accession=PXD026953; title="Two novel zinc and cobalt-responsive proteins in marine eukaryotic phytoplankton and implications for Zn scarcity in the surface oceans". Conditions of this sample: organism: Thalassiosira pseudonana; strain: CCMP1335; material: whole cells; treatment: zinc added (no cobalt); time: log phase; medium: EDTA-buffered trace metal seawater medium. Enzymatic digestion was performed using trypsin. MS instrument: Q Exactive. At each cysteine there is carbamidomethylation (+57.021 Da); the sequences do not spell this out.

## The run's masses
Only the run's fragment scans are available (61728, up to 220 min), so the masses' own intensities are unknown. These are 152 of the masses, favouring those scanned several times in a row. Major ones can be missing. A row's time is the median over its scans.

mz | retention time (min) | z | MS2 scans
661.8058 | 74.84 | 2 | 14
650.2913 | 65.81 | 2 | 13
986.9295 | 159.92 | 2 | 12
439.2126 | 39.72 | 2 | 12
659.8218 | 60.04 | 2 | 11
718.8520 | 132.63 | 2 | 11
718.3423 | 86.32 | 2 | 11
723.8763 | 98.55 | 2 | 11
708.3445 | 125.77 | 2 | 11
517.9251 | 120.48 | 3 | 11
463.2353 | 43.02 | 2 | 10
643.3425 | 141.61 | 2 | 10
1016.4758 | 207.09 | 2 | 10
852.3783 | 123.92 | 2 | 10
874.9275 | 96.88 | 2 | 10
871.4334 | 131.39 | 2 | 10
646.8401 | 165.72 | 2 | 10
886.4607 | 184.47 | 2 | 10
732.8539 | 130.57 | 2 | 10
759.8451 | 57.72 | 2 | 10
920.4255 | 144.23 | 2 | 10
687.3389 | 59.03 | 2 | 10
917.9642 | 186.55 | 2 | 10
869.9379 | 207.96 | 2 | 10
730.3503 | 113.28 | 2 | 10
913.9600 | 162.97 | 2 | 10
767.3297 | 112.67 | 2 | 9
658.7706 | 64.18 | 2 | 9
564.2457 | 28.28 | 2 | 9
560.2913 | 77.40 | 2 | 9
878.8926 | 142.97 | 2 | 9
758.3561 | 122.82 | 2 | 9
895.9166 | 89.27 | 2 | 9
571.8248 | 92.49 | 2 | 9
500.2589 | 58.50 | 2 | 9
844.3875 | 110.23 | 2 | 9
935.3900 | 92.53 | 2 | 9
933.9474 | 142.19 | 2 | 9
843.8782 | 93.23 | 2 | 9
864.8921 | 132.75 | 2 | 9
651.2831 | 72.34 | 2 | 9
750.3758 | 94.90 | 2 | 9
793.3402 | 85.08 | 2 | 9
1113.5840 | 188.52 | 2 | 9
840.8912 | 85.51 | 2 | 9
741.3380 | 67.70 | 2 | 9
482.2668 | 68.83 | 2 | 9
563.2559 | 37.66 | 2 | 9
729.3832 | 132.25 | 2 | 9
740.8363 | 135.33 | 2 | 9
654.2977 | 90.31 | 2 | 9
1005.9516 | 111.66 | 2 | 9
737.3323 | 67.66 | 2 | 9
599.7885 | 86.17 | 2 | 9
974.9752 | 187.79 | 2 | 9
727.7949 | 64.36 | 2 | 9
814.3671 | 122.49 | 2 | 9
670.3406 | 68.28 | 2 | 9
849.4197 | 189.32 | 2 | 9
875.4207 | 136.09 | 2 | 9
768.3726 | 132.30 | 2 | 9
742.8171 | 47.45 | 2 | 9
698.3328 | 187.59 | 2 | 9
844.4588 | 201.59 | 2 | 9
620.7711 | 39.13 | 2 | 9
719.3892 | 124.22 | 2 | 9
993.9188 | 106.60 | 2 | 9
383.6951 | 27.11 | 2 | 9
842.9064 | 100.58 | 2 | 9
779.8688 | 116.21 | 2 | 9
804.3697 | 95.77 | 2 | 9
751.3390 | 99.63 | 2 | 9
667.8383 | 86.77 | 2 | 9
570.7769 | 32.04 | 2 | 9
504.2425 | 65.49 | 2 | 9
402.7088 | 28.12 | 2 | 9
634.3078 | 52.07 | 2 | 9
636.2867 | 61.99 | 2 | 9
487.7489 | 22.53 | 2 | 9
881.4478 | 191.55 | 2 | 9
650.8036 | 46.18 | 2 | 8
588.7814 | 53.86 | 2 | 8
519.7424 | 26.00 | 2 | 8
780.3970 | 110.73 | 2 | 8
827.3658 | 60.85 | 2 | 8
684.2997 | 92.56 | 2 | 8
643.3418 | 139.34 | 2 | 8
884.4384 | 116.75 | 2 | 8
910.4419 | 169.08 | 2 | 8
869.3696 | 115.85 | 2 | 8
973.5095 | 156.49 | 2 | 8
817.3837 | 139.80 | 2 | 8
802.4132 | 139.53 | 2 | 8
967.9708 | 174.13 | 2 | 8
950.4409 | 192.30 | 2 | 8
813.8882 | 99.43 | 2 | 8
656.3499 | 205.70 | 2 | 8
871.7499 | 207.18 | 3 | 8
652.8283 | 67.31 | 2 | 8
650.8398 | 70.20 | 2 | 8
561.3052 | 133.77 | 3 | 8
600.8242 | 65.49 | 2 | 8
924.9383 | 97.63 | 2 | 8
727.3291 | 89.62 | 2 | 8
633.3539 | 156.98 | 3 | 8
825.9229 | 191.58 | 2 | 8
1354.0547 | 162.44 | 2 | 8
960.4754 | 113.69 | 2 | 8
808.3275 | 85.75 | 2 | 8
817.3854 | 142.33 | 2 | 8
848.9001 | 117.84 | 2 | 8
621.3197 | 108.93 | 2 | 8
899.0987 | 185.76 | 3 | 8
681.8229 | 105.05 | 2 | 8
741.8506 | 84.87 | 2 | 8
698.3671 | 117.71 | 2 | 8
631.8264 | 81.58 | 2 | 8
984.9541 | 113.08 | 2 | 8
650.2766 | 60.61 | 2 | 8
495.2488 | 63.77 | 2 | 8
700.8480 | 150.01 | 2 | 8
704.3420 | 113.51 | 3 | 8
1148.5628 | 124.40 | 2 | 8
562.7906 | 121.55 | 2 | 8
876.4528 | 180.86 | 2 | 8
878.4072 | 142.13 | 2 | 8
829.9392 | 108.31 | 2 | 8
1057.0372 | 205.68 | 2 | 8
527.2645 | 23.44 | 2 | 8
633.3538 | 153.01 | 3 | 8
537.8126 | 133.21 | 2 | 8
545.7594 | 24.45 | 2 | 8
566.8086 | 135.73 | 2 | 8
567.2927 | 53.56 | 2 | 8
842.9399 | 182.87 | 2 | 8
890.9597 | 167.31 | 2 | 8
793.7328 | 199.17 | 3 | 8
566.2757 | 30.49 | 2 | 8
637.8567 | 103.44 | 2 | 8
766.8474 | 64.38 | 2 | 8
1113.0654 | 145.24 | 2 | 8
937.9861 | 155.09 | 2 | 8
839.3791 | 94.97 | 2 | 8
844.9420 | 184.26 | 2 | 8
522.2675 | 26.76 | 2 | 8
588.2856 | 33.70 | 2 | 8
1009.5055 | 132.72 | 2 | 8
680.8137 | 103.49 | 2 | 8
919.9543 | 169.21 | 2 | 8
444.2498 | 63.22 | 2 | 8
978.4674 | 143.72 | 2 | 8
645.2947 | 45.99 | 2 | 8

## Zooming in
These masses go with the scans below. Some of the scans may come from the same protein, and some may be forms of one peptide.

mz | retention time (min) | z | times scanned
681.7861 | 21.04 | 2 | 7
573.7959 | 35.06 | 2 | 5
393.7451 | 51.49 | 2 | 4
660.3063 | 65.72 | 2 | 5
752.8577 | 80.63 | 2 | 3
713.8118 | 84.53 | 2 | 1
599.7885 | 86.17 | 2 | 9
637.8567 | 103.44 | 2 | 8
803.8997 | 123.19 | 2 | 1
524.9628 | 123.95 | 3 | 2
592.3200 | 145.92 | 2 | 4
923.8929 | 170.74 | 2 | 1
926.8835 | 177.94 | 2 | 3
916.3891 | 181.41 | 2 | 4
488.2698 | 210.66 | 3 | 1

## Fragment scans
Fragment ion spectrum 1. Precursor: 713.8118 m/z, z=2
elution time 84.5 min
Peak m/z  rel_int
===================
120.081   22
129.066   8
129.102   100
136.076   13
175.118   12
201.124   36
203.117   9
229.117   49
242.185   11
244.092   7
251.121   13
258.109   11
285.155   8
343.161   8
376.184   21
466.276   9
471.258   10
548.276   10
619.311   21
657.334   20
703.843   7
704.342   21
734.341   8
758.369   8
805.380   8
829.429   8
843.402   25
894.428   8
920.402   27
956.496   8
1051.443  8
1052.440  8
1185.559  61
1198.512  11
Interpretation: VEFMDADAGTGTGR
Confidence in the match: good
Peak labels: 120.081 is F immonium | 175.118 is y1 | 201.124 is a2 | 229.117 is b2 | 244.092 is internal-DAG | 258.109 is internal-ADA | 376.184 is b3 | 548.276 is y6 | 619.311 is y7 | 734.341 is y8 | 805.380 is y9 | 920.402 is y10 | 1051.443 is y11 | 1052.440 is y11 13C | 1198.512 is y12

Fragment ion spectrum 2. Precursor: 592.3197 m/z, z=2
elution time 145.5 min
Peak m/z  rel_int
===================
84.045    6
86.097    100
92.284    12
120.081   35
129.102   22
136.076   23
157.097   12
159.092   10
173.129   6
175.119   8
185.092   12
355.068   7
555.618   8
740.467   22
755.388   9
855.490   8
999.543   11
Interpretation: SPGSDPLELLR
Confidence in the match: good
Peak labels: 84.045 is E-H2O immonium | 86.097 is L/I immonium | 157.097 is a2 | 175.119 is y1 | 185.092 is b2 | 740.467 is y6 | 855.490 is y7 | 999.543 is y9

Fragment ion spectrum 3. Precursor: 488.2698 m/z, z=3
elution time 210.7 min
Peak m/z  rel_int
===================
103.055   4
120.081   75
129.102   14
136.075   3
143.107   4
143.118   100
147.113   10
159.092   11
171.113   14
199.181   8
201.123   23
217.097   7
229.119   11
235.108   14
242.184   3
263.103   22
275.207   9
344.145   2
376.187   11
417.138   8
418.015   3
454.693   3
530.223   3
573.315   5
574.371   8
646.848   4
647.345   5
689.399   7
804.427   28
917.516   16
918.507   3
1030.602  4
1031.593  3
Interpretation: GIFDLIDDWLKK
Confidence in the match: firm
Peak labels: 120.081 is F immonium | 129.102 is y1-H2O | 143.118 is a2 | 147.113 is y1 | 159.092 is W immonium | 171.113 is b2 | 201.123 is internal-DL-CO | 229.119 is internal-DL | 235.108 is internal-FD-CO | 242.184 is internal-LK | 263.103 is internal-FD | 275.207 is y2 | 344.145 is internal-IDD | 376.187 is internal-IFD | 417.138 is internal-DDW | 530.223 is internal-IDDW | 573.315 is y9^2 | 574.371 is y4 | 646.848 is y10^2 | 647.345 is y10^2 13C | 689.399 is y5 | 804.427 is y6 | 917.516 is y7 | 1030.602 is y8

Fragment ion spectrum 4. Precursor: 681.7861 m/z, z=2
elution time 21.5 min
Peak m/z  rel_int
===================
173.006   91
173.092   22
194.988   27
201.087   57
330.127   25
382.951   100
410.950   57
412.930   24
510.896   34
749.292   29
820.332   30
Interpretation: AEEAAAAGGDDEEK
Confidence in the match: good
Peak labels: 173.092 is a2 | 201.087 is b2 | 330.127 is b3 | 749.292 is y7 | 820.332 is y8

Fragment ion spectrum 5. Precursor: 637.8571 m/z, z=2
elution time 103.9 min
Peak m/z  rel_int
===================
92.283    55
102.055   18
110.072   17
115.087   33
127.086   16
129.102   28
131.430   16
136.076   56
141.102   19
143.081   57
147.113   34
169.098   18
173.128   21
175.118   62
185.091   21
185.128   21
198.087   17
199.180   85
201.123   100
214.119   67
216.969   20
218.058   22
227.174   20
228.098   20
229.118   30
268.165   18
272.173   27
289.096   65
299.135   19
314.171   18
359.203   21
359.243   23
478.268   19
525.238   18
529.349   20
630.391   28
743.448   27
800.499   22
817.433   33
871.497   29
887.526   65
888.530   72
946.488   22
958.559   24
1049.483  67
Interpretation: AASSASGLTGIALR
Confidence in the match: firm
Peak labels: 115.087 is a2 | 143.081 is b2 | 175.118 is y1 | 299.135 is b4-H2O | 359.243 is y3 | 529.349 is y5 | 630.391 is y6 | 800.499 is y8 | 887.526 is y9 | 888.530 is y9 13C | 958.559 is y10

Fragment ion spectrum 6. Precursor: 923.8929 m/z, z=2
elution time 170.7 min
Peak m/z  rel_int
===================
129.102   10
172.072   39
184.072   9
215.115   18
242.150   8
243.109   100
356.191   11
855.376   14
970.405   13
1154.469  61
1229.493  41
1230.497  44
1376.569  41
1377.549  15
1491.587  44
Interpretation: NGALDFGW(+15.99)DSFDEETK
Confidence in the match: tentative
Peak labels: 129.102 is y1-H2O | 172.072 is b2 | 215.115 is a3 | 242.150 is internal-GAL | 243.109 is b3 | 356.191 is b4 | 855.376 is y7 | 970.405 is y8 | 1154.469 is y9-H2O | 1229.493 is y10 | 1230.497 is y10 13C | 1376.569 is y11 | 1491.587 is y12

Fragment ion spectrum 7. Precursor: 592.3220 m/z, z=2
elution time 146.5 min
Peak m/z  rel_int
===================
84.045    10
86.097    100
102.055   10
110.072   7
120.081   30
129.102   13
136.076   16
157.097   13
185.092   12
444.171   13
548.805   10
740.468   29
Interpretation: SPGSDPLELLR
Confidence in the match: good
Peak labels: 84.045 is E-H2O immonium | 86.097 is L/I immonium | 102.055 is E immonium | 157.097 is a2 | 185.092 is b2 | 444.171 is b5 | 548.805 is y10^2 | 740.468 is y6

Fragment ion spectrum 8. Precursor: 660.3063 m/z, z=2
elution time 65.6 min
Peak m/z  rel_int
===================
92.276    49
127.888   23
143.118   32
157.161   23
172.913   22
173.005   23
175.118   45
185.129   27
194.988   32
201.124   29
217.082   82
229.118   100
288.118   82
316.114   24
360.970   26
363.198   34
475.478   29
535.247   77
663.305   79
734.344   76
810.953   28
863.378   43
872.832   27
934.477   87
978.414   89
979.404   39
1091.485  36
Interpretation: LDLDEAQGDSTR
Confidence in the match: firm
Peak labels: 175.118 is y1 | 201.124 is a2 | 229.118 is b2 | 316.114 is internal-DEA | 363.198 is y3 | 535.247 is y5 | 663.305 is y6 | 734.344 is y7 | 863.378 is y8 | 978.414 is y9 | 1091.485 is y10

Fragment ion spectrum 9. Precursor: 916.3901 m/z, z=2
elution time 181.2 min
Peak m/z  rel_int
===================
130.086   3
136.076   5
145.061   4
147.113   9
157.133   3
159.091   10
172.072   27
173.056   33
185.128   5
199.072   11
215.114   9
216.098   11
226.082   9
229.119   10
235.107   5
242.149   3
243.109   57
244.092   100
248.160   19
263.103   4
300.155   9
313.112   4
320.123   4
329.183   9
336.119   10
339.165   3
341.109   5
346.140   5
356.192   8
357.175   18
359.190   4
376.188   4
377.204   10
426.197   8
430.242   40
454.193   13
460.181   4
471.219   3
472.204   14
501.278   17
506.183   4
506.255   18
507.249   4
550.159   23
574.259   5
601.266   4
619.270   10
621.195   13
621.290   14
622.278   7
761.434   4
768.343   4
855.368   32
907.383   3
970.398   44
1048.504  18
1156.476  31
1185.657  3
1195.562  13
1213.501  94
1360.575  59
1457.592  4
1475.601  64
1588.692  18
Interpretation: N(+0.98)GALDFGWDSFDEETK
Confidence in the match: good
Peak labels: 130.086 is y1-NH3 | 145.061 is a2 | 147.113 is y1 | 157.133 is internal-AL-CO | 159.091 is W immonium | 173.056 is b2 | 185.128 is internal-AL | 216.098 is a3 | 226.082 is b3-H2O | 229.119 is internal-LD | 235.107 is internal-SF | 242.149 is internal-GAL | 244.092 is b3 | 248.160 is y2 | 263.103 is internal-DF | 300.155 is internal-ALD | 320.123 is internal-DFG | 329.183 is a4 | 339.165 is b4-H2O | 357.175 is b4 | 359.190 is y3-H2O | 376.188 is internal-LDF | 377.204 is y3 | 454.193 is b5-H2O | 472.204 is b5 | 506.255 is y4 | 601.266 is b6-H2O | 619.270 is b6 | 768.343 is y6 | 855.368 is y7 | 907.383 is precursor-H2O^2 | 970.398 is y8 | 1156.476 is y9 | 1213.501 is y10 | 1360.575 is y11 | 1457.592 is y12-H2O | 1475.601 is y12 | 1588.692 is y13

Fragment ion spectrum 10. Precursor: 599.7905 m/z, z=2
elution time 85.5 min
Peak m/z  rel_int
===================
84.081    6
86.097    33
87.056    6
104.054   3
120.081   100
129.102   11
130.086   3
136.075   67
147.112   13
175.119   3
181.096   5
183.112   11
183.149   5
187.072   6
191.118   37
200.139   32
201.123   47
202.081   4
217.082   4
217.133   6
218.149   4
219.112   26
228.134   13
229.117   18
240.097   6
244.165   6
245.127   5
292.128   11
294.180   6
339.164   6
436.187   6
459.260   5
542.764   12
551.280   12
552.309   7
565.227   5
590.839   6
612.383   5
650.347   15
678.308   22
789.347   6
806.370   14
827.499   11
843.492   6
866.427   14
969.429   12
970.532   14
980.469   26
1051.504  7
Interpretation: FANSEVAGEFK
Confidence in the match: firm
Peak labels: 84.081 is K-NH3 immonium | 87.056 is N immonium | 120.081 is F immonium | 129.102 is y1-H2O | 130.086 is y1-NH3 | 147.112 is y1 | 191.118 is a2 | 219.112 is b2 | 228.134 is internal-VAG | 294.180 is y2 | 551.280 is y5 | 650.347 is y6 | 866.427 is y8 | 980.469 is y9 | 1051.504 is y10
Looks chimeric with: DLYQIECEK (2+, m/z 599.27): 229.117 is b2 | 436.187 is y3 | 565.227 is y4 | 678.308 is y5 | 806.370 is y6 | 969.429 is y7

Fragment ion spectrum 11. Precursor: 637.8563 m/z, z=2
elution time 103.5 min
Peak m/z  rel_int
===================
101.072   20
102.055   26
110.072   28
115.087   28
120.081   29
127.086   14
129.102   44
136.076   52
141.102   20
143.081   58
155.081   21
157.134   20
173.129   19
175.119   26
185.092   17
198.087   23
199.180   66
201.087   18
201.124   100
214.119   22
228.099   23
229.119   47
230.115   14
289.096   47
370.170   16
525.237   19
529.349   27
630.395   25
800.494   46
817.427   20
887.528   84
Same precursor as scan 5 and at about the same time. Recurring here: scan 5's b2, y1, y5, y6, y8 and y9.
Interpretation: AASSASGLTGIALR
Confidence in the match: firm
Peak labels: 115.087 is a2 | 143.081 is b2 | 175.119 is y1 | 230.115 is b3 | 370.170 is b5-H2O | 529.349 is y5 | 630.395 is y6 | 800.494 is y8 | 887.528 is y9

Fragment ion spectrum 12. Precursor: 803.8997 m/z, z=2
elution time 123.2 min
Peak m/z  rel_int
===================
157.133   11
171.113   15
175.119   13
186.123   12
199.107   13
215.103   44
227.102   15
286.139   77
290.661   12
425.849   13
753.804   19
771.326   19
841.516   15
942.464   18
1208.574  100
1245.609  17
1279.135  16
Interpretation: VDAIPEYSLDETVR
Confidence in the match: good
Peak labels: 175.119 is y1 | 199.107 is internal-PE-CO | 215.103 is b2 | 227.102 is internal-PE | 286.139 is b3 | 1208.574 is y10

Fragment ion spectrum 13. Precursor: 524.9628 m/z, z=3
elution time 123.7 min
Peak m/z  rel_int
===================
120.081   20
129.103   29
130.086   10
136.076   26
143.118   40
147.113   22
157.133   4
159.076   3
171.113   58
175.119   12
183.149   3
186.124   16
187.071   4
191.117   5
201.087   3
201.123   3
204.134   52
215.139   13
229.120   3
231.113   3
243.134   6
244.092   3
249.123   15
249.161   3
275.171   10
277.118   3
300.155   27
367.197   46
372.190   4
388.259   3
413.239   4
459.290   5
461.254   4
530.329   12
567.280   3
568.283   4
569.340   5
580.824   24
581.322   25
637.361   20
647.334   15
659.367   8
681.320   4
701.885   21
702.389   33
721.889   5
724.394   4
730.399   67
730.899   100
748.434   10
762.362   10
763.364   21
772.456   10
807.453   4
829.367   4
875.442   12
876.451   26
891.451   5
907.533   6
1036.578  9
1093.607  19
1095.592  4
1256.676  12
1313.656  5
Interpretation: LGELLRPLNAEYGK
Confidence in the match: tentative
Runners-up: LGEILRPLNAEYGK [tentative]
Peak labels under the best match: 129.103 is y1-H2O | 130.086 is y1-NH3 | 136.076 is Y immonium | 143.118 is a2 | 147.113 is y1 | 159.076 is internal-GE-CO | 171.113 is b2 | 186.124 is y2-H2O | 187.071 is internal-GE | 201.087 is internal-AE | 204.134 is y2 | 215.139 is internal-EL-CO | 243.134 is internal-EL | 300.155 is b3 | 367.197 is y3 | 413.239 is b4 | 567.280 is y5 | 580.824 is y10^2 | 581.322 is y10^2 13C | 637.361 is y11^2 | 681.320 is y6 | 701.885 is y12^2 | 702.389 is y12^2 13C | 721.889 is y13-NH3^2 | 730.399 is y13^2 | 730.899 is y13^2 13C | 891.451 is y8

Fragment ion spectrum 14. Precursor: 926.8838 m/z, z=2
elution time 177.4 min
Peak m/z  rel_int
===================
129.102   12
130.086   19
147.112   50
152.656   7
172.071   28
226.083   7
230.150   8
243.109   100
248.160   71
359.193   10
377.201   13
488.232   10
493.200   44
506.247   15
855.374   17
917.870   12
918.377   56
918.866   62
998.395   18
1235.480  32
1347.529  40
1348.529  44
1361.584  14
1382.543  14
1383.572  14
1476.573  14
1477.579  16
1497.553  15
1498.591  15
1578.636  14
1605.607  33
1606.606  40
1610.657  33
Against scan 9, this peptide measures about 20.99 Da heavier. Recurring here: scan 9's y1, y2, y3, y4 and y7.
Interpretation: NGALDFGWDSFDEETK + a sodium ion in place of a proton (+21.982 Da) (site open)
Confidence in the match: good
Peak labels: 129.102 is y1-H2O | 130.086 is y1-NH3 | 147.112 is y1 | 172.071 is b2 | 226.083 is b3-NH3 | 230.150 is y2-H2O | 243.109 is b3 | 248.160 is y2 | 359.193 is y3-H2O | 377.201 is y3 | 488.232 is y4-H2O | 506.247 is y4 | 855.374 is y7 | 917.870 is precursor-H2O^2 | 918.377 is precursor-NH3^2 | 998.395 is b9 | 1235.480 is y10 | 1347.529 is b12 | 1348.529 is b12 13C | 1382.543 is y11 | 1476.573 is b13 | 1477.579 is b13 13C | 1497.553 is y12 | 1605.607 is b14 | 1606.606 is b14 13C | 1610.657 is y13

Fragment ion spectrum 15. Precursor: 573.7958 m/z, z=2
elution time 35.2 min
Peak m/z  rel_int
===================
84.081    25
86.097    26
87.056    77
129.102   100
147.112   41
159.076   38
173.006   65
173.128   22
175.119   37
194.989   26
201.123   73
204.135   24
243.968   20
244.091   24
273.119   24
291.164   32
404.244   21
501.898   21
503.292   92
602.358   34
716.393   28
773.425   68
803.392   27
Interpretation: TGNTGNVTQVR
Confidence in the match: firm
Peak labels: 87.056 is N immonium | 159.076 is b2 | 175.119 is y1 | 273.119 is b3 | 503.292 is y4 | 602.358 is y5 | 773.425 is y7

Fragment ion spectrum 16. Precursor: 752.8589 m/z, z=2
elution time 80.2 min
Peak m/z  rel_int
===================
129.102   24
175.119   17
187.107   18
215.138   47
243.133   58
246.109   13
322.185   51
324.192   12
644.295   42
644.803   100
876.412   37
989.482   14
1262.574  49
Interpretation: LESGELTNEEIDR
Confidence in the match: good
Peak labels: 175.119 is y1 | 215.138 is a2 | 243.133 is b2 | 644.295 is y5-NH3 | 876.412 is y7 | 989.482 is y8 | 1262.574 is y11

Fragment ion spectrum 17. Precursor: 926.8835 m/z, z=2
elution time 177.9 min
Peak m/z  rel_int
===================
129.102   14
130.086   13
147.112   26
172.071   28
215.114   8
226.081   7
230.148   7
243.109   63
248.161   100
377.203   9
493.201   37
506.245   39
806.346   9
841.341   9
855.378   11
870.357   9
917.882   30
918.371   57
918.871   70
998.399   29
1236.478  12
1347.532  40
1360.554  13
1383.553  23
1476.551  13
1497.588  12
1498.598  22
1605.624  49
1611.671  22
Same precursor as scan 14. A modification may sit on another residue here, which would move the fragments between the two sites. The peaks in common include scan 14's b12, b13, b14, y1, y2, y3, y4 and y7.
Interpretation: NGALDFGWDSFDEETK, carrying a sodium ion in place of a proton (+21.982 Da) at an undetermined site
Confidence in the match: good
Peak labels: 129.102 is y1-H2O | 130.086 is y1-NH3 | 147.112 is y1 | 172.071 is b2 | 215.114 is a3 | 226.081 is b3-NH3 | 230.148 is y2-H2O | 243.109 is b3 | 248.161 is y2 | 377.203 is y3 | 493.201 is b5 | 506.245 is y4 | 841.341 is y14^2 | 855.378 is y7 | 917.882 is precursor-H2O^2 | 918.371 is precursor-NH3^2 | 918.871 is precursor-NH3^2 13C | 998.399 is b9 | 1347.532 is b12 | 1360.554 is y11 | 1476.551 is b13 | 1497.588 is y12 | 1605.624 is b14

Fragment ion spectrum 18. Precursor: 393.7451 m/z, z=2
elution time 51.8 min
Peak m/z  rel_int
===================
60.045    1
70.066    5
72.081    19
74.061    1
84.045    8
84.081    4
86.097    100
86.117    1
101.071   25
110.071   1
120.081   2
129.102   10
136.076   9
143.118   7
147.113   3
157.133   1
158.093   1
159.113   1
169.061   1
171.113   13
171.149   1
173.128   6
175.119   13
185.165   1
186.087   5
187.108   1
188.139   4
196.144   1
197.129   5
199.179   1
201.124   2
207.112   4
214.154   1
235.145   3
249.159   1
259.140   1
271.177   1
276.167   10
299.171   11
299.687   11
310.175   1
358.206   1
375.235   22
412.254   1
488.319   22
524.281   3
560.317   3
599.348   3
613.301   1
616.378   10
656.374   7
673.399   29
Interpretation: LGQIVTR
Confidence in the match: firm
Peak labels: 72.081 is V immonium | 74.061 is T immonium | 84.045 is Q-NH3 immonium | 86.097 is L/I immonium | 101.071 is Q immonium | 143.118 is a2 | 158.093 is y1-NH3 | 171.113 is b2 | 173.128 is internal-VT-CO | 175.119 is y1 | 186.087 is internal-GQ | 201.124 is internal-VT | 259.140 is y2-NH3 | 271.177 is a3 | 276.167 is y2 | 299.171 is b3 | 299.687 is y5-H2O^2 | 358.206 is y3-NH3 | 375.235 is y3 | 412.254 is b4 | 488.319 is y4 | 599.348 is y5-NH3 | 616.378 is y5 | 656.374 is y6-NH3 | 673.399 is y6

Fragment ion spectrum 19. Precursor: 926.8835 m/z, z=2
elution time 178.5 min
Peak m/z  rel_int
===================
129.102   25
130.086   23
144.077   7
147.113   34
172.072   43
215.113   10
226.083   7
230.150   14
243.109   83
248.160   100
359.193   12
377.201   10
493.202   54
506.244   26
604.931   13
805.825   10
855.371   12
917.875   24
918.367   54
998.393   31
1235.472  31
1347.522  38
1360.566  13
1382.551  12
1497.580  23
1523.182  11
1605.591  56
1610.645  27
The same precursor as scan 17. A modification may sit on another residue here, which would move the fragments between the two sites. The peaks in common include scan 17's b12, b14, y1, y2, y3, y4, y7 and y12.
Interpretation: NGALDFGWDSFDEETK + a sodium ion in place of a proton (+21.982 Da) (site open)
Confidence in the match: good
Peak labels: 129.102 is y1-H2O | 130.086 is y1-NH3 | 144.077 is a2 | 147.113 is y1 | 172.072 is b2 | 215.113 is a3 | 226.083 is b3-NH3 | 230.150 is y2-H2O | 243.109 is b3 | 248.160 is y2 | 359.193 is y3-H2O | 377.201 is y3 | 506.244 is y4 | 805.825 is y13^2 | 855.371 is y7 | 917.875 is precursor-H2O^2 | 918.367 is precursor-NH3^2 | 998.393 is b9 | 1235.472 is y10 | 1347.522 is b12 | 1382.551 is y11 | 1497.580 is y12 | 1605.591 is b14 | 1610.645 is y13

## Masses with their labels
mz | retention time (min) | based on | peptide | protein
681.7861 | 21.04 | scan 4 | AEEAAAAGGDDEEK | RanGAP, ran-binding protein 1-like protein (B8CAX3)
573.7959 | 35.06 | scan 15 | TGNTGNVTQVR | 40S ribosomal protein S28 (B8CGJ9)
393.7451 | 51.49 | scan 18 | LGQIVTR | Lhcf2
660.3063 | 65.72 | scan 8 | LDLDEAQGDSTR | pyruvate kinase (B8C0J6)
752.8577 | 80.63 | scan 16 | LESGELTNEEIDR | Uncharacterized protein (B8CC95)
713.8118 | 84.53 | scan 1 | VEFMDADAGTGTGR | 40S ribosomal protein S28 (B8CGJ9)
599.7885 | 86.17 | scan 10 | FANSEVAGEFK | RanGAP, ran-binding protein 1-like protein (B8CAX3)
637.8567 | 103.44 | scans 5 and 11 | AASSASGLTGIALR | PSA6
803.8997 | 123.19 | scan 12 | VDAIPEYSLDETVR | PSA6
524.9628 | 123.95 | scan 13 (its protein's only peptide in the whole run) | LGELLRPLNAEYGK (I or L uncertain) | psbH (rests on one peptide)
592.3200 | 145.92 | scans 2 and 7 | SPGSDPLELLR | Uncharacterized protein (B8CC95)
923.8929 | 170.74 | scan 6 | NGALDFGW(+15.99)DSFDEETK (only a guess) | Lhcf2, if the peptide is right
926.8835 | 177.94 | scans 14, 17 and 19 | NGALDFGWDSFDEETK, carrying a sodium ion in place of a proton (+21.982 Da) at an undetermined site | Lhcf2
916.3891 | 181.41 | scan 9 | N(+0.98)GALDFGWDSFDEETK | Lhcf2
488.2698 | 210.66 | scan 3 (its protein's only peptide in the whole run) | GIFDLIDDWLKK | psbD (rests on one peptide)

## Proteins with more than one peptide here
- Scans 1 and 15: 2 peptides of 40S ribosomal protein S28 (THAPSDRAFT_38925, B8CGJ9, Thalassiosira pseudonana). These scans cover residues 14-38 of its 67 residues.
- Scans 2, 7 and 16: 2 peptides of Uncharacterized protein (THAPSDRAFT_9776, B8CC95, Thalassiosira pseudonana). These scans cover residues 69-79 and 239-251 of its 303 residues.
- Scans 4 and 10: 2 peptides of RanGAP, ran-binding protein 1-like protein (THAPSDRAFT_37047, B8CAX3, Thalassiosira pseudonana). These scans cover residues 28-41 and 170-180 of its 188 residues.
- Scans 5, 11 and 12: 2 peptides of 26S proteasome subunit (PSA6, B8LCY9, Thalassiosira pseudonana). These scans cover residues 29-42 and 182-195 of its 247 residues.
- Scans 9, 14, 17, 18 and 19: 2 peptides of Fucoxanthin chlorophyll a/c protein 2 (Lhcf2, B8CEV8, Thalassiosira pseudonana). These scans cover residues 76-82 and 146-161 of its 198 residues. Scan 6 may belong here too.